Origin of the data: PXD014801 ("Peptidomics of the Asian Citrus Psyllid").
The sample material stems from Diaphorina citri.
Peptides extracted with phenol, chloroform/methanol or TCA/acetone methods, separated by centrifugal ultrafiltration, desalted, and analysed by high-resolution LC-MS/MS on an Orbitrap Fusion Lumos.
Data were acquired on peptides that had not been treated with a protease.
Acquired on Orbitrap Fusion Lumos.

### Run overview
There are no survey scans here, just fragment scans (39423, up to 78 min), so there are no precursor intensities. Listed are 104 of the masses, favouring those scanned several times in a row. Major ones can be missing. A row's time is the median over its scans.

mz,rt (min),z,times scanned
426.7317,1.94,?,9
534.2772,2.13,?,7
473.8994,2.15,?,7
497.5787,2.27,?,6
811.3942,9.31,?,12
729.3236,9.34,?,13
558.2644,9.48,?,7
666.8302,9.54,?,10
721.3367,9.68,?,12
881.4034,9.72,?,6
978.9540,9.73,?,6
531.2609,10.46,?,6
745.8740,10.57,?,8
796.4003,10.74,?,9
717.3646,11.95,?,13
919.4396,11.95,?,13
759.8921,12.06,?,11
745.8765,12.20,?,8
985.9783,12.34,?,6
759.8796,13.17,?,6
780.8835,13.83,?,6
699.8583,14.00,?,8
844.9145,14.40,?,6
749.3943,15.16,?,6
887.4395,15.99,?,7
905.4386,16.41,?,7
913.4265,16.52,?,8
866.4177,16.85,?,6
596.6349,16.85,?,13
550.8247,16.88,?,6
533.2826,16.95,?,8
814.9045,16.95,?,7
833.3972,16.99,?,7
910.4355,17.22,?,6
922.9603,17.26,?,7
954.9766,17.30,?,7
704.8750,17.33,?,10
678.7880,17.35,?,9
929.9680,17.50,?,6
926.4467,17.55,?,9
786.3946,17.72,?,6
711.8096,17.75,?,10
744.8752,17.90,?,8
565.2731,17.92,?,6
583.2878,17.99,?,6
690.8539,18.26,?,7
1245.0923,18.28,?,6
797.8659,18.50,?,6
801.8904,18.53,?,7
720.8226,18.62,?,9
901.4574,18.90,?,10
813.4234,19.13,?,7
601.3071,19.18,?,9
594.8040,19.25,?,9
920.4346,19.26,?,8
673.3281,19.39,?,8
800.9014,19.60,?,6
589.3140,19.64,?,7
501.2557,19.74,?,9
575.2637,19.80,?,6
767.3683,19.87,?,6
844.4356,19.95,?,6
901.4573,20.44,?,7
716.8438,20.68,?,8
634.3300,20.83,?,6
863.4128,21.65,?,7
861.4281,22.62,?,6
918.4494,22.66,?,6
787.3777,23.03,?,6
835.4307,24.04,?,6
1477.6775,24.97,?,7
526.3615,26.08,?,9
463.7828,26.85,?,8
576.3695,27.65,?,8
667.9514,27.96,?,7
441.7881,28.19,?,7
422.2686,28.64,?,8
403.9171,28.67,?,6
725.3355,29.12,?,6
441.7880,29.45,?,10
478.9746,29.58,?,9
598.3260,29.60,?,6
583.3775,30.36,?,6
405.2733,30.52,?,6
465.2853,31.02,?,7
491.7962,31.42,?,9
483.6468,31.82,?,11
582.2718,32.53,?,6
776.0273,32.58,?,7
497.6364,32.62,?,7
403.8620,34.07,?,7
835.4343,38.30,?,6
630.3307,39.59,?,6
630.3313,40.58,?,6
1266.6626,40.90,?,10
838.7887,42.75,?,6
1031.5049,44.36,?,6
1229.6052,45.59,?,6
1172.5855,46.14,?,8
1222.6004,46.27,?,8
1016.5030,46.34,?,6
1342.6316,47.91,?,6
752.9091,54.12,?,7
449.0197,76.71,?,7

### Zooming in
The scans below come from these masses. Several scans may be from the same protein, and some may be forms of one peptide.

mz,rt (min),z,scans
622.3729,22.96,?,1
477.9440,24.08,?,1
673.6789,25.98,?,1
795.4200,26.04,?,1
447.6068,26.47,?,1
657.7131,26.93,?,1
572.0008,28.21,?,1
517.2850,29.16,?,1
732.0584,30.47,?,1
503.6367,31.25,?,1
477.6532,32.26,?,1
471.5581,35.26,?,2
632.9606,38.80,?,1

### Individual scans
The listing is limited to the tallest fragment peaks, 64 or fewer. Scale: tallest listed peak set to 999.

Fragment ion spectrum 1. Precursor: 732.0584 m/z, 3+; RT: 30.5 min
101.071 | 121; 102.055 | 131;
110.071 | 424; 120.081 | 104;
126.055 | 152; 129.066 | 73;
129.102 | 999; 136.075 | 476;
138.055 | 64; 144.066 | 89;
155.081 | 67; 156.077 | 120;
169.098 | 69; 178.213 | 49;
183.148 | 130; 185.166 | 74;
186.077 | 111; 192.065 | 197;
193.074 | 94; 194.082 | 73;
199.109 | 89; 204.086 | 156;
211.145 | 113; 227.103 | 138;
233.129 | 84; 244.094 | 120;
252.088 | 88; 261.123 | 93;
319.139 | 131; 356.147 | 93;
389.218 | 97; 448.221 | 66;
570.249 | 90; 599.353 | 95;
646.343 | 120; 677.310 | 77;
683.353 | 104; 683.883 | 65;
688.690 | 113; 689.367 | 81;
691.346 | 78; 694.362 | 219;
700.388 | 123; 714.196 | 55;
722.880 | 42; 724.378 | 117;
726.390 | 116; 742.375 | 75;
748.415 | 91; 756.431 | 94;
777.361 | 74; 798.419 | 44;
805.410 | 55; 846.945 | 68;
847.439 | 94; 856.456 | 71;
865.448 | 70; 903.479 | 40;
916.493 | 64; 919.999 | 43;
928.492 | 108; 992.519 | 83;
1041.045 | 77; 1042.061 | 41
Call: LPEEVDWRNKGAVTPIKDQ-(amid), strong, 90%
Protein: Cathepsin L-like protein (A0A6G7S618)
Peaks accounted for:
101.071 | 121 = Q immonium; 102.055 | 131 = E immonium;
110.071 | 424 = unknown; 120.081 | 104 = unknown;
126.055 | 152 = unknown; 129.066 | 73 = y1-NH3;
129.102 | 999 = unknown; 136.075 | 476 = unknown;
138.055 | 64 = unknown; 144.066 | 89 = unknown;
155.081 | 67 = unknown; 156.077 | 120 = unknown;
169.098 | 69 = unknown; 178.213 | 49 = unknown;
183.148 | 130 = a2; 185.166 | 74 = unknown;
186.077 | 111 = unknown; 192.065 | 197 = unknown;
193.074 | 94 = unknown; 194.082 | 73 = unknown;
199.109 | 89 = unknown; 204.086 | 156 = unknown;
211.145 | 113 = b2; 227.103 | 138 = unknown;
233.129 | 84 = unknown; 244.094 | 120 = y2-NH3;
252.088 | 88 = unknown; 261.123 | 93 = y2;
319.139 | 131 = unknown; 356.147 | 93 = unknown;
389.218 | 97 = y3; 448.221 | 66 = unknown;
570.249 | 90 = unknown; 599.353 | 95 = y5;
646.343 | 120 = unknown; 677.310 | 77 = unknown;
683.353 | 104 = unknown; 683.883 | 65 = unknown;
688.690 | 113 = unknown; 689.367 | 81 = unknown;
691.346 | 78 = unknown; 694.362 | 219 = y18^3;
700.388 | 123 = y6; 714.196 | 55 = unknown;
722.880 | 42 = unknown; 724.378 | 117 = unknown;
726.390 | 116 = precursor-NH3^3; 742.375 | 75 = unknown;
748.415 | 91 = unknown; 756.431 | 94 = y13^2;
777.361 | 74 = unknown; 798.419 | 44 = b14^2;
805.410 | 55 = unknown; 846.945 | 68 = b15^2;
847.439 | 94 = unknown; 856.456 | 71 = unknown;
865.448 | 70 = unknown; 903.479 | 40 = b16^2;
916.493 | 64 = unknown; 919.999 | 43 = unknown;
928.492 | 108 = unknown; 992.519 | 83 = y17^2;
1041.045 | 77 = y18^2; 1042.061 | 41 = unknown

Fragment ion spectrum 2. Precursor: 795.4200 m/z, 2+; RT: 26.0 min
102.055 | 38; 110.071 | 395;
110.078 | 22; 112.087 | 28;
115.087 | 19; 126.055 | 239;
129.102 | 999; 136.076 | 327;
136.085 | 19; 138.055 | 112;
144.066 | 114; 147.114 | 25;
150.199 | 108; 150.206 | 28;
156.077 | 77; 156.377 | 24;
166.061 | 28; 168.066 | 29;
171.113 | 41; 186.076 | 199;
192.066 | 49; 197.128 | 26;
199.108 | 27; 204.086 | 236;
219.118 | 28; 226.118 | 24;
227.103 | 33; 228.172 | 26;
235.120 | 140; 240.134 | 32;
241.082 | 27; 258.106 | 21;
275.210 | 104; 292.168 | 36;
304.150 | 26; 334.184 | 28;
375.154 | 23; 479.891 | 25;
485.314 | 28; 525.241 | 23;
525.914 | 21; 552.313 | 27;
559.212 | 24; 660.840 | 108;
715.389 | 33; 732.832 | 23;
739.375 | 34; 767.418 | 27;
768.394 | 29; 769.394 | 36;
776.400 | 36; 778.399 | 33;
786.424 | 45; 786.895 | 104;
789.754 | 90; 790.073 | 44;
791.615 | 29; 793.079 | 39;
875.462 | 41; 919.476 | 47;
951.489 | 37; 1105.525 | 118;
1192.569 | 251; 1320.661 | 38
Call: LGVKSGEGFYNYKK, very strong, 99%
Protein: 3-hydroxyacyl-CoA dehydrogenase (LOC103515549, A0A1S4EJ38)
Peaks accounted for:
102.055 | 38 = E immonium; 110.071 | 395 = unknown;
110.078 | 22 = unknown; 112.087 | 28 = unknown;
115.087 | 19 = unknown; 126.055 | 239 = unknown;
129.102 | 999 = y1-H2O; 136.076 | 327 = Y immonium;
136.085 | 19 = unknown; 138.055 | 112 = unknown;
144.066 | 114 = unknown; 147.114 | 25 = y1;
150.199 | 108 = unknown; 150.206 | 28 = unknown;
156.077 | 77 = unknown; 156.377 | 24 = unknown;
166.061 | 28 = unknown; 168.066 | 29 = unknown;
171.113 | 41 = b2; 186.076 | 199 = unknown;
192.066 | 49 = unknown; 197.128 | 26 = unknown;
199.108 | 27 = unknown; 204.086 | 236 = unknown;
219.118 | 28 = unknown; 226.118 | 24 = unknown;
227.103 | 33 = unknown; 228.172 | 26 = unknown;
235.120 | 140 = unknown; 240.134 | 32 = unknown;
241.082 | 27 = unknown; 258.106 | 21 = unknown;
275.210 | 104 = y2; 292.168 | 36 = unknown;
304.150 | 26 = unknown; 334.184 | 28 = unknown;
375.154 | 23 = unknown; 479.891 | 25 = unknown;
485.314 | 28 = b5; 525.241 | 23 = unknown;
525.914 | 21 = unknown; 552.313 | 27 = y4;
559.212 | 24 = unknown; 660.840 | 108 = y11^2;
715.389 | 33 = y5; 732.832 | 23 = unknown;
739.375 | 34 = unknown; 767.418 | 27 = unknown;
768.394 | 29 = unknown; 769.394 | 36 = unknown;
776.400 | 36 = unknown; 778.399 | 33 = unknown;
786.424 | 45 = precursor-H2O^2; 786.895 | 104 = precursor-NH3^2;
789.754 | 90 = unknown; 790.073 | 44 = unknown;
791.615 | 29 = unknown; 793.079 | 39 = unknown;
875.462 | 41 = b9; 919.476 | 47 = y7;
951.489 | 37 = unknown; 1105.525 | 118 = y9;
1192.569 | 251 = y10; 1320.661 | 38 = y11

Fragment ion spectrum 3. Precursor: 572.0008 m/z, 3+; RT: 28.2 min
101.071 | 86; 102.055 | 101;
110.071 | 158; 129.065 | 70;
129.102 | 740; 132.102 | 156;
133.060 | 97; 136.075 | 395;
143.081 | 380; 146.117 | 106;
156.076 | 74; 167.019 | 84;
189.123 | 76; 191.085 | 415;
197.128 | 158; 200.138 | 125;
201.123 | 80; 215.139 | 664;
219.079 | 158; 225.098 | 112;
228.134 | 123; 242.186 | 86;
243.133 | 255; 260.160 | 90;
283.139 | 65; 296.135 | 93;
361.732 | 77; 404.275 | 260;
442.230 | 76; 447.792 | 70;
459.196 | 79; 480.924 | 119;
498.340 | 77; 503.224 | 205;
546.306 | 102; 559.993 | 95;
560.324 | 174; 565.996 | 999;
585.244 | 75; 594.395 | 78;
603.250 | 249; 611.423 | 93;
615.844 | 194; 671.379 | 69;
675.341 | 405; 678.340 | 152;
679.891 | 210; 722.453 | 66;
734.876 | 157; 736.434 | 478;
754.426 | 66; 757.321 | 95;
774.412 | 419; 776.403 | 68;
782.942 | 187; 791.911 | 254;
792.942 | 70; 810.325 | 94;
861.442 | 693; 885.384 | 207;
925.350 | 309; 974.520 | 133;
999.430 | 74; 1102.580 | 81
Call: EILKKQISVERSGGGL, very strong, 99%
Protein: Glycerol-3-phosphate dehydrogenase (LOC103507480, A0A3Q0IP96)
Peaks accounted for:
101.071 | 86 = Q immonium; 102.055 | 101 = a1;
110.071 | 158 = unknown; 129.065 | 70 = unknown;
129.102 | 740 = unknown; 132.102 | 156 = y1;
133.060 | 97 = unknown; 136.075 | 395 = unknown;
143.081 | 380 = unknown; 146.117 | 106 = unknown;
156.076 | 74 = unknown; 167.019 | 84 = unknown;
189.123 | 76 = y2; 191.085 | 415 = unknown;
197.128 | 158 = unknown; 200.138 | 125 = unknown;
201.123 | 80 = internal IS; 215.139 | 664 = a2;
219.079 | 158 = unknown; 225.098 | 112 = unknown;
228.134 | 123 = y3-H2O; 242.186 | 86 = internal LK;
243.133 | 255 = b2; 260.160 | 90 = unknown;
283.139 | 65 = unknown; 296.135 | 93 = unknown;
361.732 | 77 = b6-H2O^2; 404.275 | 260 = unknown;
442.230 | 76 = unknown; 447.792 | 70 = unknown;
459.196 | 79 = unknown; 480.924 | 119 = unknown;
498.340 | 77 = internal LKKQ; 503.224 | 205 = unknown;
546.306 | 102 = unknown; 559.993 | 95 = unknown;
560.324 | 174 = unknown; 565.996 | 999 = precursor-H2O^3;
585.244 | 75 = unknown; 594.395 | 78 = b5-H2O;
603.250 | 249 = unknown; 611.423 | 93 = unknown;
615.844 | 194 = y12^2; 671.379 | 69 = y13-NH3^2;
675.341 | 405 = y7; 678.340 | 152 = unknown;
679.891 | 210 = y13^2; 722.453 | 66 = b6-H2O;
734.876 | 157 = unknown; 736.434 | 478 = y14^2;
754.426 | 66 = b14-H2O^2; 757.321 | 95 = unknown;
774.412 | 419 = y8; 776.403 | 68 = unknown;
782.942 | 187 = b15-H2O^2; 791.911 | 254 = unknown;
792.942 | 70 = unknown; 810.325 | 94 = unknown;
861.442 | 693 = y9; 885.384 | 207 = unknown;
925.350 | 309 = unknown; 974.520 | 133 = y10;
999.430 | 74 = unknown; 1102.580 | 81 = y11

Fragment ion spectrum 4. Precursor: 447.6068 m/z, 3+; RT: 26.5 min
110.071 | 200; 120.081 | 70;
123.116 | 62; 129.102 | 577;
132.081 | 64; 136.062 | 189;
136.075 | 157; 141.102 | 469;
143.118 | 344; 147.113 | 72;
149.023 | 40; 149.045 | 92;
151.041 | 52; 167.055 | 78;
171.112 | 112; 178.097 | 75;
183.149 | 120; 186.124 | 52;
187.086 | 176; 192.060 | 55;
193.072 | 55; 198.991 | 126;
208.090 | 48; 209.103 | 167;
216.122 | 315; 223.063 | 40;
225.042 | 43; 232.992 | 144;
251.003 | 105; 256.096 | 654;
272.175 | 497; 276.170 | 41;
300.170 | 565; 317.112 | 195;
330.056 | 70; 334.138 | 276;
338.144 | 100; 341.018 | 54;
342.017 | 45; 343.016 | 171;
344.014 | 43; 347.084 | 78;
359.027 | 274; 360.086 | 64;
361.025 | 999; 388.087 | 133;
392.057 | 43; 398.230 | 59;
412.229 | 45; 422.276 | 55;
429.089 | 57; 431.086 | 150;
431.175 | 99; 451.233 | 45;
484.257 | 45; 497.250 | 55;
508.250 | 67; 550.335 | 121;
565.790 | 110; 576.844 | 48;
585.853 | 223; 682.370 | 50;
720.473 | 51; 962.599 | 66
Call: AVAHEIGKIFKK, strong, 90%
Protein: Uncharacterized protein LOC103521603 (LOC103521603, A0A1S3DN85)
Peaks accounted for:
110.071 | 200 = H immonium; 120.081 | 70 = F immonium;
123.116 | 62 = unknown; 129.102 | 577 = y1-H2O;
132.081 | 64 = unknown; 136.062 | 189 = unknown;
136.075 | 157 = unknown; 141.102 | 469 = unknown;
143.118 | 344 = a2; 147.113 | 72 = y1;
149.023 | 40 = unknown; 149.045 | 92 = unknown;
151.041 | 52 = unknown; 167.055 | 78 = unknown;
171.112 | 112 = b2; 178.097 | 75 = unknown;
183.149 | 120 = unknown; 186.124 | 52 = unknown;
187.086 | 176 = unknown; 192.060 | 55 = unknown;
193.072 | 55 = unknown; 198.991 | 126 = unknown;
208.090 | 48 = unknown; 209.103 | 167 = unknown;
216.122 | 315 = unknown; 223.063 | 40 = unknown;
225.042 | 43 = unknown; 232.992 | 144 = unknown;
251.003 | 105 = unknown; 256.096 | 654 = unknown;
272.175 | 497 = unknown; 276.170 | 41 = unknown;
300.170 | 565 = unknown; 317.112 | 195 = unknown;
330.056 | 70 = unknown; 334.138 | 276 = unknown;
338.144 | 100 = unknown; 341.018 | 54 = unknown;
342.017 | 45 = unknown; 343.016 | 171 = unknown;
344.014 | 43 = unknown; 347.084 | 78 = unknown;
359.027 | 274 = unknown; 360.086 | 64 = unknown;
361.025 | 999 = unknown; 388.087 | 133 = unknown;
392.057 | 43 = unknown; 398.230 | 59 = unknown;
412.229 | 45 = unknown; 422.276 | 55 = y3;
429.089 | 57 = unknown; 431.086 | 150 = unknown;
431.175 | 99 = unknown; 451.233 | 45 = unknown;
484.257 | 45 = unknown; 497.250 | 55 = unknown;
508.250 | 67 = b5; 550.335 | 121 = y9^2;
565.790 | 110 = unknown; 576.844 | 48 = y10-H2O^2;
585.853 | 223 = y10^2; 682.370 | 50 = unknown;
720.473 | 51 = y6; 962.599 | 66 = y8

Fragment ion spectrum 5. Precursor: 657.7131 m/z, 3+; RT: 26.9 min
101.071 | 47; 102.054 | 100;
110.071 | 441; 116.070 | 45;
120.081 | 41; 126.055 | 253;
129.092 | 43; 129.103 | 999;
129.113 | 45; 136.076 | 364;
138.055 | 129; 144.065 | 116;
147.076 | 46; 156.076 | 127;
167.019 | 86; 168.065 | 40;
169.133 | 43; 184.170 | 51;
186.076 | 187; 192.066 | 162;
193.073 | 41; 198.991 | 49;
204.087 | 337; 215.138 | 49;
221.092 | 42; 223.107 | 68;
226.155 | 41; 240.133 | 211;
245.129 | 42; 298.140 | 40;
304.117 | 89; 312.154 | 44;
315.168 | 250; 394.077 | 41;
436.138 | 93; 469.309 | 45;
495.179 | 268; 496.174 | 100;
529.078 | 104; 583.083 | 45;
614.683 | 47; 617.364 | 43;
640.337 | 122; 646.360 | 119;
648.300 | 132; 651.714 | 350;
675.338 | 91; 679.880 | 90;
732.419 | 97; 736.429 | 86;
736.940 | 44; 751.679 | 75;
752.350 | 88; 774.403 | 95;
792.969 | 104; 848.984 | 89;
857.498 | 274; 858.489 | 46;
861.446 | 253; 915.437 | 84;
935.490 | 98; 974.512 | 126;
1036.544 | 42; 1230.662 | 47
Against scan 3, this peptide measures about 257.14 Da heavier. Shared peaks include that scan's y7, y8, y9, y10, y13^2 and y14^2.
Call: EKEILKKQISVERSGGGL, very strong, 99%
Protein: Glycerol-3-phosphate dehydrogenase (LOC103507480, A0A3Q0IP96)
Peaks accounted for:
101.071 | 47 = Q immonium; 102.054 | 100 = a1;
110.071 | 441 = unknown; 116.070 | 45 = unknown;
120.081 | 41 = unknown; 126.055 | 253 = unknown;
129.092 | 43 = unknown; 129.103 | 999 = unknown;
129.113 | 45 = R immonium; 136.076 | 364 = unknown;
138.055 | 129 = unknown; 144.065 | 116 = unknown;
147.076 | 46 = unknown; 156.076 | 127 = unknown;
167.019 | 86 = unknown; 168.065 | 40 = unknown;
169.133 | 43 = unknown; 184.170 | 51 = unknown;
186.076 | 187 = unknown; 192.066 | 162 = unknown;
193.073 | 41 = unknown; 198.991 | 49 = unknown;
204.087 | 337 = unknown; 215.138 | 49 = unknown;
221.092 | 42 = unknown; 223.107 | 68 = unknown;
226.155 | 41 = unknown; 240.133 | 211 = b2-H2O;
245.129 | 42 = unknown; 298.140 | 40 = unknown;
304.117 | 89 = unknown; 312.154 | 44 = unknown;
315.168 | 250 = unknown; 394.077 | 41 = unknown;
436.138 | 93 = unknown; 469.309 | 45 = unknown;
495.179 | 268 = unknown; 496.174 | 100 = unknown;
529.078 | 104 = unknown; 583.083 | 45 = unknown;
614.683 | 47 = unknown; 617.364 | 43 = unknown;
640.337 | 122 = unknown; 646.360 | 119 = unknown;
648.300 | 132 = unknown; 651.714 | 350 = precursor-H2O^3;
675.338 | 91 = y7; 679.880 | 90 = y13^2;
732.419 | 97 = unknown; 736.429 | 86 = y14^2;
736.940 | 44 = unknown; 751.679 | 75 = unknown;
752.350 | 88 = unknown; 774.403 | 95 = y8;
792.969 | 104 = y15^2; 848.984 | 89 = y16-NH3^2;
857.498 | 274 = y16^2; 858.489 | 46 = unknown;
861.446 | 253 = y9; 915.437 | 84 = unknown;
935.490 | 98 = unknown; 974.512 | 126 = y10;
1036.544 | 42 = unknown; 1230.662 | 47 = y12

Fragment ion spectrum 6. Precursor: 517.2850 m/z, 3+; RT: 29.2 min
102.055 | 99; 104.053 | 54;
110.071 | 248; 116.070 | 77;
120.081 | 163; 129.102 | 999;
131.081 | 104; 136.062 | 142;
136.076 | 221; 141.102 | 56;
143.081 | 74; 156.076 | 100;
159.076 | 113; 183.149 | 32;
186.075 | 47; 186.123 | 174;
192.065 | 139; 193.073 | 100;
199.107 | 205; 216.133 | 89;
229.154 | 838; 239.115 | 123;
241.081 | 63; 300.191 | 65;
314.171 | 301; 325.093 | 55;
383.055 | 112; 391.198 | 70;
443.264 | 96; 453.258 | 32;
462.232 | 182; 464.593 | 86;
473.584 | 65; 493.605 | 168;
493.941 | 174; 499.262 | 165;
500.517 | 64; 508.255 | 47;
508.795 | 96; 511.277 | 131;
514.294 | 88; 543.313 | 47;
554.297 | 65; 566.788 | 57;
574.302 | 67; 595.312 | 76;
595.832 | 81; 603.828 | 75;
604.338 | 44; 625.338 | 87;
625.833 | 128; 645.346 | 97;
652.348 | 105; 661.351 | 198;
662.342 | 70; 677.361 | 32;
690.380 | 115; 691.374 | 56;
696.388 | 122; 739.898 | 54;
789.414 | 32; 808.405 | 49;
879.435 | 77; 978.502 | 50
Call: ASGKVAMSKFDKAPL, very strong, 99%
Protein: Aconitate hydratase, mitochondrial (LOC103510188, A0A3Q0IZI1)
Peaks accounted for:
102.055 | 99 = unknown; 104.053 | 54 = M immonium;
110.071 | 248 = unknown; 116.070 | 77 = unknown;
120.081 | 163 = F immonium; 129.102 | 999 = unknown;
131.081 | 104 = a2; 136.062 | 142 = unknown;
136.076 | 221 = unknown; 141.102 | 56 = unknown;
143.081 | 74 = unknown; 156.076 | 100 = unknown;
159.076 | 113 = b2; 183.149 | 32 = unknown;
186.075 | 47 = unknown; 186.123 | 174 = unknown;
192.065 | 139 = unknown; 193.073 | 100 = unknown;
199.107 | 205 = unknown; 216.133 | 89 = unknown;
229.154 | 838 = y2; 239.115 | 123 = unknown;
241.081 | 63 = unknown; 300.191 | 65 = y3;
314.171 | 301 = b7-H2O^2; 325.093 | 55 = unknown;
383.055 | 112 = unknown; 391.198 | 70 = internal KFD;
443.264 | 96 = b5; 453.258 | 32 = y8^2;
462.232 | 182 = internal FDKA; 464.593 | 86 = y13^3;
473.584 | 65 = unknown; 493.605 | 168 = y14^3;
493.941 | 174 = y14^3 M+1; 499.262 | 165 = unknown;
500.517 | 64 = unknown; 508.255 | 47 = unknown;
508.795 | 96 = unknown; 511.277 | 131 = precursor-H2O^3;
514.294 | 88 = b6; 543.313 | 47 = y5;
554.297 | 65 = y10^2; 566.788 | 57 = unknown;
574.302 | 67 = unknown; 595.312 | 76 = y11-NH3^2;
595.832 | 81 = unknown; 603.828 | 75 = y11^2;
604.338 | 44 = unknown; 625.338 | 87 = unknown;
625.833 | 128 = b12^2; 645.346 | 97 = b7;
652.348 | 105 = b13-H2O^2; 661.351 | 198 = b13^2;
662.342 | 70 = unknown; 677.361 | 32 = unknown;
690.380 | 115 = y6; 691.374 | 56 = unknown;
696.388 | 122 = y13^2; 739.898 | 54 = y14^2;
789.414 | 32 = unknown; 808.405 | 49 = unknown;
879.435 | 77 = unknown; 978.502 | 50 = unknown

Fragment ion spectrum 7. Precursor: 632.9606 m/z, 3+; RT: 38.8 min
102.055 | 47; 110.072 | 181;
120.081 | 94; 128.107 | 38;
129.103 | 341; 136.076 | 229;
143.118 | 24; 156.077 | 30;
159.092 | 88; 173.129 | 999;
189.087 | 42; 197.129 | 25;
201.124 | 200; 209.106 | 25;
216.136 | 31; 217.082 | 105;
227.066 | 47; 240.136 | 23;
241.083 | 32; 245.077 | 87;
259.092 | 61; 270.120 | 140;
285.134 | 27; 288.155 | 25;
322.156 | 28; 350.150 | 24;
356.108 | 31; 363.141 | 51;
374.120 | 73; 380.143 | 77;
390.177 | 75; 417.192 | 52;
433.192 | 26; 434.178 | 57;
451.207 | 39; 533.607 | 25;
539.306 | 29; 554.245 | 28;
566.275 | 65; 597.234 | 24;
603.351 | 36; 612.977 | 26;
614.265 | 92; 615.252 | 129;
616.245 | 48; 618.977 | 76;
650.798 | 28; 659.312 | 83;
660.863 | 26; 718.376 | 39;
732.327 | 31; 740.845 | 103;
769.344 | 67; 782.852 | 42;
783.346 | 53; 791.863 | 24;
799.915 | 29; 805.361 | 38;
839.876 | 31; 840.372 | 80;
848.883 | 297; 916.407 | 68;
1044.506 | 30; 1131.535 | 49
Call: SISEYWSKFTNHFHN, very strong, 99%
Protein: Uncharacterized protein LOC108253501 (LOC108253501, A0A1S4ELN8)
Peaks accounted for:
102.055 | 47 = E immonium; 110.072 | 181 = H immonium;
120.081 | 94 = F immonium; 128.107 | 38 = unknown;
129.103 | 341 = unknown; 136.076 | 229 = Y immonium;
143.118 | 24 = unknown; 156.077 | 30 = unknown;
159.092 | 88 = W immonium; 173.129 | 999 = a2;
189.087 | 42 = internal SE-CO; 197.129 | 25 = unknown;
201.124 | 200 = b2; 209.106 | 25 = unknown;
216.136 | 31 = internal SK; 217.082 | 105 = internal SE;
227.066 | 47 = unknown; 240.136 | 23 = unknown;
241.083 | 32 = unknown; 245.077 | 87 = unknown;
259.092 | 61 = unknown; 270.120 | 140 = y2;
285.134 | 27 = internal HF; 288.155 | 25 = b3;
322.156 | 28 = internal YW-CO; 350.150 | 24 = internal YW;
356.108 | 31 = unknown; 363.141 | 51 = unknown;
374.120 | 73 = unknown; 380.143 | 77 = internal SEY;
390.177 | 75 = unknown; 417.192 | 52 = b4;
433.192 | 26 = unknown; 434.178 | 57 = unknown;
451.207 | 39 = unknown; 533.607 | 25 = unknown;
539.306 | 29 = unknown; 554.245 | 28 = y4;
566.275 | 65 = y9^2; 597.234 | 24 = unknown;
603.351 | 36 = unknown; 612.977 | 26 = unknown;
614.265 | 92 = unknown; 615.252 | 129 = unknown;
616.245 | 48 = unknown; 618.977 | 76 = unknown;
650.798 | 28 = y10-NH3^2; 659.312 | 83 = y10^2;
660.863 | 26 = unknown; 718.376 | 39 = unknown;
732.327 | 31 = b12-NH3^2; 740.845 | 103 = b12^2;
769.344 | 67 = y6; 782.852 | 42 = unknown;
783.346 | 53 = unknown; 791.863 | 24 = unknown;
799.915 | 29 = unknown; 805.361 | 38 = y12^2;
839.876 | 31 = y13-H2O^2; 840.372 | 80 = y13-NH3^2;
848.883 | 297 = y13^2; 916.407 | 68 = y7;
1044.506 | 30 = y8; 1131.535 | 49 = y9

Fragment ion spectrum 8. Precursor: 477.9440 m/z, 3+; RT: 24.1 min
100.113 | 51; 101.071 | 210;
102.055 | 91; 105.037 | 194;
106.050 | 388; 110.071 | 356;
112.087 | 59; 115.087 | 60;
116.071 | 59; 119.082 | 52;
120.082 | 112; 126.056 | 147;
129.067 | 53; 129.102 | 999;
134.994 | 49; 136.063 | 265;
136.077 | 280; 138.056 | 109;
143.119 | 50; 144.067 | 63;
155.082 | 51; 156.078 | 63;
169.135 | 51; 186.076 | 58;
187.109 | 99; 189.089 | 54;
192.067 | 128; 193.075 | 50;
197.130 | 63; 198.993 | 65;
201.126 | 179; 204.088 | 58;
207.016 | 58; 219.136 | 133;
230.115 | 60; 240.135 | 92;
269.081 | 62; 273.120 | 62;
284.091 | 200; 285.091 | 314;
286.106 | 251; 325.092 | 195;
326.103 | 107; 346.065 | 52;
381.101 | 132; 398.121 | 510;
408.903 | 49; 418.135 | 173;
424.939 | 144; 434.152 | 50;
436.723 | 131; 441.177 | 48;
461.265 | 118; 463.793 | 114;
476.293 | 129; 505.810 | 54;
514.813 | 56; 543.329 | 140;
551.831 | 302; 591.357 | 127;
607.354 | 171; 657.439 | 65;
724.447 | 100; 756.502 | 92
Call: TSKKIVVANSGQLS, very strong, 99%
Protein: Peptidyl-prolyl cis-trans isomerase (LOC108252712, A0A1S4EES3)
Peaks accounted for:
100.113 | 51 = unknown; 101.071 | 210 = Q immonium;
102.055 | 91 = unknown; 105.037 | 194 = unknown;
106.050 | 388 = y1; 110.071 | 356 = unknown;
112.087 | 59 = unknown; 115.087 | 60 = unknown;
116.071 | 59 = unknown; 119.082 | 52 = unknown;
120.082 | 112 = unknown; 126.056 | 147 = unknown;
129.067 | 53 = unknown; 129.102 | 999 = unknown;
134.994 | 49 = unknown; 136.063 | 265 = unknown;
136.077 | 280 = unknown; 138.056 | 109 = unknown;
143.119 | 50 = unknown; 144.067 | 63 = unknown;
155.082 | 51 = unknown; 156.078 | 63 = unknown;
169.135 | 51 = unknown; 186.076 | 58 = unknown;
187.109 | 99 = unknown; 189.089 | 54 = b2;
192.067 | 128 = unknown; 193.075 | 50 = unknown;
197.130 | 63 = unknown; 198.993 | 65 = unknown;
201.126 | 179 = y2-H2O; 204.088 | 58 = unknown;
207.016 | 58 = unknown; 219.136 | 133 = y2;
230.115 | 60 = unknown; 240.135 | 92 = unknown;
269.081 | 62 = unknown; 273.120 | 62 = unknown;
284.091 | 200 = unknown; 285.091 | 314 = unknown;
286.106 | 251 = unknown; 325.092 | 195 = unknown;
326.103 | 107 = unknown; 346.065 | 52 = unknown;
381.101 | 132 = unknown; 398.121 | 510 = unknown;
408.903 | 49 = unknown; 418.135 | 173 = unknown;
424.939 | 144 = unknown; 434.152 | 50 = unknown;
436.723 | 131 = unknown; 441.177 | 48 = unknown;
461.265 | 118 = unknown; 463.793 | 114 = unknown;
476.293 | 129 = unknown; 505.810 | 54 = b10-H2O^2;
514.813 | 56 = b10^2; 543.329 | 140 = b11^2;
551.831 | 302 = unknown; 591.357 | 127 = unknown;
607.354 | 171 = b12^2; 657.439 | 65 = b6;
724.447 | 100 = unknown; 756.502 | 92 = b7

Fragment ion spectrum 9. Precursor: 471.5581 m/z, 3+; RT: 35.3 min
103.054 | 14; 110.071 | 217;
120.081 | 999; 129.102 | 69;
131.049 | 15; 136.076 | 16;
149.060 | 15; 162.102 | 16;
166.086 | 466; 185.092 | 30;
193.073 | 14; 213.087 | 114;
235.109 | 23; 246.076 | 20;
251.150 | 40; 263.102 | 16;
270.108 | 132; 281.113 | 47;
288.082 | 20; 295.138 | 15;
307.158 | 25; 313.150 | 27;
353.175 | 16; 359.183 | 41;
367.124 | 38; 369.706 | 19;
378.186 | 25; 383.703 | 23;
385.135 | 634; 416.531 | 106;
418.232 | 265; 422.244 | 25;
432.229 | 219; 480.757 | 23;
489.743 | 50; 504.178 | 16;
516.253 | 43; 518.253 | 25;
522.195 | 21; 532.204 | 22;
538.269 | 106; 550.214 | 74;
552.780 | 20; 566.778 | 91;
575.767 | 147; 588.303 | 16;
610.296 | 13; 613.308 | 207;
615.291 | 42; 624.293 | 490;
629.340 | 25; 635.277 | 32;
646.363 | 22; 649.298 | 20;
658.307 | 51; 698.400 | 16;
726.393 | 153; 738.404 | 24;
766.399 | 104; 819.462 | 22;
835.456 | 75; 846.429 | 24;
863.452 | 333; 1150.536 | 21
Call: PPRFDLHPDGDF, very strong, 99%
Protein: Myosin heavy chain, muscle-like (LOC103512418, A0A3Q0IZQ4)
Peaks accounted for:
103.054 | 14 = unknown; 110.071 | 217 = H immonium;
120.081 | 999 = F immonium; 129.102 | 69 = unknown;
131.049 | 15 = unknown; 136.076 | 16 = unknown;
149.060 | 15 = unknown; 162.102 | 16 = unknown;
166.086 | 466 = y1; 185.092 | 30 = internal PD-CO;
193.073 | 14 = unknown; 213.087 | 114 = internal PD;
235.109 | 23 = unknown; 246.076 | 20 = unknown;
251.150 | 40 = internal LH; 263.102 | 16 = y2-H2O;
270.108 | 132 = internal PDG; 281.113 | 47 = y2;
288.082 | 20 = internal DGD; 295.138 | 15 = unknown;
307.158 | 25 = b5^2; 313.150 | 27 = unknown;
353.175 | 16 = unknown; 359.183 | 41 = unknown;
367.124 | 38 = unknown; 369.706 | 19 = unknown;
378.186 | 25 = unknown; 383.703 | 23 = unknown;
385.135 | 634 = internal PDGD; 416.531 | 106 = unknown;
418.232 | 265 = unknown; 422.244 | 25 = unknown;
432.229 | 219 = b7^2; 480.757 | 23 = b8^2;
489.743 | 50 = unknown; 504.178 | 16 = unknown;
516.253 | 43 = internal PRFD; 518.253 | 25 = unknown;
522.195 | 21 = unknown; 532.204 | 22 = y5-H2O;
538.269 | 106 = b9^2; 550.214 | 74 = y5;
552.780 | 20 = unknown; 566.778 | 91 = b10^2;
575.767 | 147 = unknown; 588.303 | 16 = unknown;
610.296 | 13 = unknown; 613.308 | 207 = b5;
615.291 | 42 = b11-H2O^2; 624.293 | 490 = b11^2;
629.340 | 25 = internal PRFDL; 635.277 | 32 = unknown;
646.363 | 22 = unknown; 649.298 | 20 = y11-H2O^2;
658.307 | 51 = y11^2; 698.400 | 16 = a6;
726.393 | 153 = b6; 738.404 | 24 = unknown;
766.399 | 104 = internal PRFDLH; 819.462 | 22 = unknown;
835.456 | 75 = a7; 846.429 | 24 = b7-NH3;
863.452 | 333 = b7; 1150.536 | 21 = unknown

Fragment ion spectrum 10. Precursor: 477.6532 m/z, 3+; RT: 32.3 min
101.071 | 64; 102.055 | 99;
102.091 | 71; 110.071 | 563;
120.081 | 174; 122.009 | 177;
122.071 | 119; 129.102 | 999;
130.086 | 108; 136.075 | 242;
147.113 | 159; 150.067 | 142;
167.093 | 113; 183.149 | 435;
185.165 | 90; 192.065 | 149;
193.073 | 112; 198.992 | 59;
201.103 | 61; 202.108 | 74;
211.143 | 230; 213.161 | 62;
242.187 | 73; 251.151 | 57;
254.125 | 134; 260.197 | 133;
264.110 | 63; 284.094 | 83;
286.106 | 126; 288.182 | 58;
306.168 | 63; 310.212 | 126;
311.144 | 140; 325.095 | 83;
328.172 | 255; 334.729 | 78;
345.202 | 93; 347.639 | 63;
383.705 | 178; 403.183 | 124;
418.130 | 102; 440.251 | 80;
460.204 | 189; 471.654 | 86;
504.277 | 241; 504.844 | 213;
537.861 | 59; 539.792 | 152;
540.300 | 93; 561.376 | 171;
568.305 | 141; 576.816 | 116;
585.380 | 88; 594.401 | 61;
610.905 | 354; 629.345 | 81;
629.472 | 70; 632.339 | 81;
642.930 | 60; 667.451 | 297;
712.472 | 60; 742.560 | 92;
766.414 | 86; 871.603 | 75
Call: PLVIHEIKKIIK, very strong, 99%
Protein: Uncharacterized protein LOC103513455 (LOC103513455, A0A1S3D8G3)
Peaks accounted for:
101.071 | 64 = unknown; 102.055 | 99 = E immonium;
102.091 | 71 = unknown; 110.071 | 563 = H immonium;
120.081 | 174 = unknown; 122.009 | 177 = unknown;
122.071 | 119 = unknown; 129.102 | 999 = y1-H2O;
130.086 | 108 = y1-NH3; 136.075 | 242 = unknown;
147.113 | 159 = y1; 150.067 | 142 = unknown;
167.093 | 113 = unknown; 183.149 | 435 = a2;
185.165 | 90 = unknown; 192.065 | 149 = unknown;
193.073 | 112 = unknown; 198.992 | 59 = unknown;
201.103 | 61 = unknown; 202.108 | 74 = unknown;
211.143 | 230 = b2; 213.161 | 62 = unknown;
242.187 | 73 = y2-H2O; 251.151 | 57 = unknown;
254.125 | 134 = unknown; 260.197 | 133 = y2;
264.110 | 63 = unknown; 284.094 | 83 = unknown;
286.106 | 126 = unknown; 288.182 | 58 = unknown;
306.168 | 63 = unknown; 310.212 | 126 = b3;
311.144 | 140 = unknown; 325.095 | 83 = unknown;
328.172 | 255 = unknown; 334.729 | 78 = unknown;
345.202 | 93 = b6^2; 347.639 | 63 = unknown;
383.705 | 178 = unknown; 403.183 | 124 = unknown;
418.130 | 102 = unknown; 440.251 | 80 = unknown;
460.204 | 189 = unknown; 471.654 | 86 = precursor-H2O^3;
504.277 | 241 = unknown; 504.844 | 213 = unknown;
537.861 | 59 = unknown; 539.792 | 152 = unknown;
540.300 | 93 = unknown; 561.376 | 171 = y9^2;
568.305 | 141 = unknown; 576.816 | 116 = unknown;
585.380 | 88 = unknown; 594.401 | 61 = unknown;
610.905 | 354 = y10^2; 629.345 | 81 = unknown;
629.472 | 70 = y5; 632.339 | 81 = unknown;
642.930 | 60 = b11^2; 667.451 | 297 = y11^2;
712.472 | 60 = unknown; 742.560 | 92 = y6;
766.414 | 86 = unknown; 871.603 | 75 = y7

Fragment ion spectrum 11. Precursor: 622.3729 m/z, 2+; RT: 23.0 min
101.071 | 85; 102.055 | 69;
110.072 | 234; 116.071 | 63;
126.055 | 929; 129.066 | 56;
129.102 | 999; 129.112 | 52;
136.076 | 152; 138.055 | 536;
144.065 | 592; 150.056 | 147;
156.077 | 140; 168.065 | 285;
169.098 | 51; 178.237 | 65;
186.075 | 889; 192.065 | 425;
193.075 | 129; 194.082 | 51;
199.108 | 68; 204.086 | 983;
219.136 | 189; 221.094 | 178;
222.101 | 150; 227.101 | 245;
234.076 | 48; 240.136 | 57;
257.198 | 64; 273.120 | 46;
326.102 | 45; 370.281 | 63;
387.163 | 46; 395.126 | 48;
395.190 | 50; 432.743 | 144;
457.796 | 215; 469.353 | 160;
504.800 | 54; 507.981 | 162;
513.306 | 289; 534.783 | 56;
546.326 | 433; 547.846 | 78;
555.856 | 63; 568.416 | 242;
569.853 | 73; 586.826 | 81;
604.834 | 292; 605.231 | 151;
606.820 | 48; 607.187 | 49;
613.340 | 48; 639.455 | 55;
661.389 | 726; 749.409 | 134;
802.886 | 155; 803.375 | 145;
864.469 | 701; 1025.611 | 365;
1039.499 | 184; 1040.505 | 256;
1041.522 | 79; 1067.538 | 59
Against scan 8, this peptide measures about 188.08 Da lighter. The peaks in common include that scan's y2. Shifted by that mass, divided by the ion's charge: that scan's b6 to 469.35 (b4 here), b7 to 568.42 (b5 here), b12^2 to 513.31 (b10^2 here).
Call: KKIVVANSGQLS, strong, 90%
Protein: Peptidyl-prolyl cis-trans isomerase (LOC108252712, A0A1S4EES3)
Peaks accounted for:
101.071 | 85 = Q immonium; 102.055 | 69 = unknown;
110.072 | 234 = unknown; 116.071 | 63 = unknown;
126.055 | 929 = unknown; 129.066 | 56 = unknown;
129.102 | 999 = unknown; 129.112 | 52 = unknown;
136.076 | 152 = unknown; 138.055 | 536 = unknown;
144.065 | 592 = unknown; 150.056 | 147 = unknown;
156.077 | 140 = unknown; 168.065 | 285 = unknown;
169.098 | 51 = unknown; 178.237 | 65 = unknown;
186.075 | 889 = unknown; 192.065 | 425 = unknown;
193.075 | 129 = unknown; 194.082 | 51 = unknown;
199.108 | 68 = unknown; 204.086 | 983 = unknown;
219.136 | 189 = y2; 221.094 | 178 = unknown;
222.101 | 150 = unknown; 227.101 | 245 = unknown;
234.076 | 48 = unknown; 240.136 | 57 = unknown;
257.198 | 64 = b2; 273.120 | 46 = unknown;
326.102 | 45 = unknown; 370.281 | 63 = b3;
387.163 | 46 = unknown; 395.126 | 48 = unknown;
395.190 | 50 = unknown; 432.743 | 144 = unknown;
457.796 | 215 = unknown; 469.353 | 160 = b4;
504.800 | 54 = b10-NH3^2; 507.981 | 162 = unknown;
513.306 | 289 = b10^2; 534.783 | 56 = unknown;
546.326 | 433 = unknown; 547.846 | 78 = unknown;
555.856 | 63 = unknown; 568.416 | 242 = b5;
569.853 | 73 = b11^2; 586.826 | 81 = unknown;
604.834 | 292 = unknown; 605.231 | 151 = unknown;
606.820 | 48 = unknown; 607.187 | 49 = unknown;
613.340 | 48 = unknown; 639.455 | 55 = b6;
661.389 | 726 = unknown; 749.409 | 134 = unknown;
802.886 | 155 = unknown; 803.375 | 145 = unknown;
864.469 | 701 = unknown; 1025.611 | 365 = b10;
1039.499 | 184 = unknown; 1040.505 | 256 = unknown;
1041.522 | 79 = unknown; 1067.538 | 59 = unknown

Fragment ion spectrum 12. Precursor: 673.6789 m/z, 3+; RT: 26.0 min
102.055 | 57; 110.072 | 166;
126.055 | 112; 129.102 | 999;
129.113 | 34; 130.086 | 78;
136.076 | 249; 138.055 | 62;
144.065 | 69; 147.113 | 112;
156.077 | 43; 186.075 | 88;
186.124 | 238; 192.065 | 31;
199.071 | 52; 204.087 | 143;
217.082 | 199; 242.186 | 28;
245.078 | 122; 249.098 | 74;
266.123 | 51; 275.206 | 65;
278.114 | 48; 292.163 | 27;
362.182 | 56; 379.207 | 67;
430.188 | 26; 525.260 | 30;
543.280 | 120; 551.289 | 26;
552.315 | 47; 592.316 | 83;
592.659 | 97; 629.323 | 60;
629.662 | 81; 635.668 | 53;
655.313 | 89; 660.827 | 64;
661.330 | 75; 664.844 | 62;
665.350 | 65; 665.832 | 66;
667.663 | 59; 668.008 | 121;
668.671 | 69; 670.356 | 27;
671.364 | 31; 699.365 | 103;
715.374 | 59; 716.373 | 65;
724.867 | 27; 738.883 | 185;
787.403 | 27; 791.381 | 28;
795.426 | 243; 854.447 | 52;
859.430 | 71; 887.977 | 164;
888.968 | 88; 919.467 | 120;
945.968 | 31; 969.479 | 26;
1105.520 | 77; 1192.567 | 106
Compared with scan 2, the neutral mass is about 429.19 Da heavier. Recurring here: scan 2's y1, y2, y4, y5, y7, y9, y10 and y11^2.
Call: DEGKLGVKSGEGFYNYKK, very strong, 99%
Protein: 3-hydroxyacyl-CoA dehydrogenase (LOC103515549, A0A1S4EJ38)
Peaks accounted for:
102.055 | 57 = E immonium; 110.072 | 166 = unknown;
126.055 | 112 = unknown; 129.102 | 999 = y1-H2O;
129.113 | 34 = unknown; 130.086 | 78 = y1-NH3;
136.076 | 249 = Y immonium; 138.055 | 62 = unknown;
144.065 | 69 = unknown; 147.113 | 112 = y1;
156.077 | 43 = unknown; 186.075 | 88 = unknown;
186.124 | 238 = unknown; 192.065 | 31 = unknown;
199.071 | 52 = unknown; 204.087 | 143 = unknown;
217.082 | 199 = a2; 242.186 | 28 = unknown;
245.078 | 122 = b2; 249.098 | 74 = unknown;
266.123 | 51 = unknown; 275.206 | 65 = y2;
278.114 | 48 = unknown; 292.163 | 27 = unknown;
362.182 | 56 = unknown; 379.207 | 67 = unknown;
430.188 | 26 = b4; 525.260 | 30 = b5-H2O;
543.280 | 120 = b5; 551.289 | 26 = unknown;
552.315 | 47 = y4; 592.316 | 83 = unknown;
592.659 | 97 = unknown; 629.323 | 60 = unknown;
629.662 | 81 = unknown; 635.668 | 53 = unknown;
655.313 | 89 = unknown; 660.827 | 64 = y11^2;
661.330 | 75 = y11^2 M+1; 664.844 | 62 = unknown;
665.350 | 65 = unknown; 665.832 | 66 = unknown;
667.663 | 59 = precursor-H2O^3; 668.008 | 121 = precursor-NH3^3;
668.671 | 69 = unknown; 670.356 | 27 = unknown;
671.364 | 31 = unknown; 699.365 | 103 = b7;
715.374 | 59 = y5; 716.373 | 65 = unknown;
724.867 | 27 = unknown; 738.883 | 185 = y13^2;
787.403 | 27 = unknown; 791.381 | 28 = b15^2;
795.426 | 243 = y14^2; 854.447 | 52 = unknown;
859.430 | 71 = unknown; 887.977 | 164 = y16^2;
888.968 | 88 = unknown; 919.467 | 120 = y7;
945.968 | 31 = unknown; 969.479 | 26 = unknown;
1105.520 | 77 = y9; 1192.567 | 106 = y10

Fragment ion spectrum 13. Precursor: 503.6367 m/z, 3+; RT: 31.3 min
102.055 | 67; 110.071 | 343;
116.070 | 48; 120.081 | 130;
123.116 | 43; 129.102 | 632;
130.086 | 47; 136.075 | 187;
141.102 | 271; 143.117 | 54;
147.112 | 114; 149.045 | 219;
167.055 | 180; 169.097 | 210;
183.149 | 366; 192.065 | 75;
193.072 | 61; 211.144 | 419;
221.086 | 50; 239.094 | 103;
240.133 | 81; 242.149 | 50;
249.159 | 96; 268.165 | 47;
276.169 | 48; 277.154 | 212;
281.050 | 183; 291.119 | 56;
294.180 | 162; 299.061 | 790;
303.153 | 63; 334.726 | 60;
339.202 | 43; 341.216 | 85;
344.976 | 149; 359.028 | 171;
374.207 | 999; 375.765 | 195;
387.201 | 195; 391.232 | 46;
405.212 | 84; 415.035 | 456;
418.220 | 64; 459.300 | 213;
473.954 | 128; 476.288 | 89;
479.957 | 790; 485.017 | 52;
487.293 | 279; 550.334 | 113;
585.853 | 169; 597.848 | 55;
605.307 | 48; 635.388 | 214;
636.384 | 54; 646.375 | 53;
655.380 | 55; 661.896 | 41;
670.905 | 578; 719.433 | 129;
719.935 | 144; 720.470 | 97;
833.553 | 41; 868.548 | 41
Against scan 4, this peptide measures about 168.09 Da heavier. The peaks in common include scan 4's y1, y6, y9^2 and y10^2. Moved by the same mass: scan 4's b2 to 339.20 (b4 here).
Call: APAVAHEIGKIFKK, strong, 90%; APAVAHEIGKIKFK, very weak, 5%
The peaks leave doubt about the order of one residue pair.
Protein: Uncharacterized protein LOC103521603 (LOC103521603, A0A1S3DN85)
Fragments explained for the first candidate:
102.055 | 67 = E immonium; 110.071 | 343 = H immonium;
116.070 | 48 = unknown; 120.081 | 130 = F immonium;
123.116 | 43 = unknown; 129.102 | 632 = y1-H2O;
130.086 | 47 = y1-NH3; 136.075 | 187 = unknown;
141.102 | 271 = a2; 143.117 | 54 = unknown;
147.112 | 114 = y1; 149.045 | 219 = unknown;
167.055 | 180 = unknown; 169.097 | 210 = b2;
183.149 | 366 = unknown; 192.065 | 75 = unknown;
193.072 | 61 = unknown; 211.144 | 419 = unknown;
221.086 | 50 = unknown; 239.094 | 103 = unknown;
240.133 | 81 = b3; 242.149 | 50 = internal AVA;
249.159 | 96 = unknown; 268.165 | 47 = internal PAV;
276.169 | 48 = unknown; 277.154 | 212 = unknown;
281.050 | 183 = unknown; 291.119 | 56 = unknown;
294.180 | 162 = unknown; 299.061 | 790 = unknown;
303.153 | 63 = unknown; 334.726 | 60 = unknown;
339.202 | 43 = b4; 341.216 | 85 = unknown;
344.976 | 149 = unknown; 359.028 | 171 = unknown;
374.207 | 999 = unknown; 375.765 | 195 = unknown;
387.201 | 195 = unknown; 391.232 | 46 = unknown;
405.212 | 84 = unknown; 415.035 | 456 = unknown;
418.220 | 64 = unknown; 459.300 | 213 = unknown;
473.954 | 128 = unknown; 476.288 | 89 = unknown;
479.957 | 790 = y13^3; 485.017 | 52 = unknown;
487.293 | 279 = unknown; 550.334 | 113 = y9^2;
585.853 | 169 = y10^2; 597.848 | 55 = unknown;
605.307 | 48 = internal PAVAHE; 635.388 | 214 = y11^2;
636.384 | 54 = unknown; 646.375 | 53 = unknown;
655.380 | 55 = unknown; 661.896 | 41 = y12-H2O^2;
670.905 | 578 = y12^2; 719.433 | 129 = y13^2;
719.935 | 144 = y13^2 M+1; 720.470 | 97 = y6;
833.553 | 41 = y7; 868.548 | 41 = unknown

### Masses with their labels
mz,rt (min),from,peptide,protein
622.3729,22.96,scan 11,KKIVVANSGQLS,Peptidyl-prolyl cis-trans isomerase (A0A1S4EES3)
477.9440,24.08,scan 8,TSKKIVVANSGQLS,Peptidyl-prolyl cis-trans isomerase (A0A1S4EES3)
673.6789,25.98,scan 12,DEGKLGVKSGEGFYNYKK,3-hydroxyacyl-CoA dehydrogenase (A0A1S4EJ38)
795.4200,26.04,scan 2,LGVKSGEGFYNYKK,3-hydroxyacyl-CoA dehydrogenase (A0A1S4EJ38)
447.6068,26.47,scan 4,AVAHEIGKIFKK,Uncharacterized protein LOC103521603 (A0A1S3DN85)
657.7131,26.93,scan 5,EKEILKKQISVERSGGGL,Glycerol-3-phosphate dehydrogenase (A0A3Q0IP96)
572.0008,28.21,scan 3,EILKKQISVERSGGGL,Glycerol-3-phosphate dehydrogenase (A0A3Q0IP96)
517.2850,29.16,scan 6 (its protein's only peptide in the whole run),ASGKVAMSKFDKAPL,"Aconitate hydratase, mitochondrial (A0A3Q0IZI1) (rests on one peptide)"
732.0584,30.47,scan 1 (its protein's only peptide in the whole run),LPEEVDWRNKGAVTPIKDQ-(amid),Cathepsin L-like protein (A0A6G7S618) (rests on one peptide)
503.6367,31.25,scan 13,APAVAHEIGKIFKK,Uncharacterized protein LOC103521603 (A0A1S3DN85)
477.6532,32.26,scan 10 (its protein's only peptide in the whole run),PLVIHEIKKIIK,Uncharacterized protein LOC103513455 (A0A1S3D8G3) (rests on one peptide)
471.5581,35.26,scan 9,PPRFDLHPDGDF,"Myosin heavy chain, muscle-like (A0A3Q0IZQ4)"
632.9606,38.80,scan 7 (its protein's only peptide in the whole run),SISEYWSKFTNHFHN,Uncharacterized protein LOC108253501 (A0A1S4ELN8) (rests on one peptide)

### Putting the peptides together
- Scans 2 and 12: 2 peptides of 3-hydroxyacyl-CoA dehydrogenase (LOC103515549, A0A1S4EJ38). These scans cover residues 288-305 of its 305 residues.
- Scans 3 and 5: 2 peptides of Glycerol-3-phosphate dehydrogenase (LOC103507480, A0A3Q0IP96). These scans cover residues 507-524 of its 524 residues.
- Scans 4 and 13: 2 peptides of Uncharacterized protein LOC103521603 (LOC103521603, A0A1S3DN85). These scans cover residues 118-131 of its 131 residues.
- Scans 8 and 11: 2 peptides of Peptidyl-prolyl cis-trans isomerase (LOC108252712, A0A1S4EES3). These scans cover residues 136-149 of its 149 residues.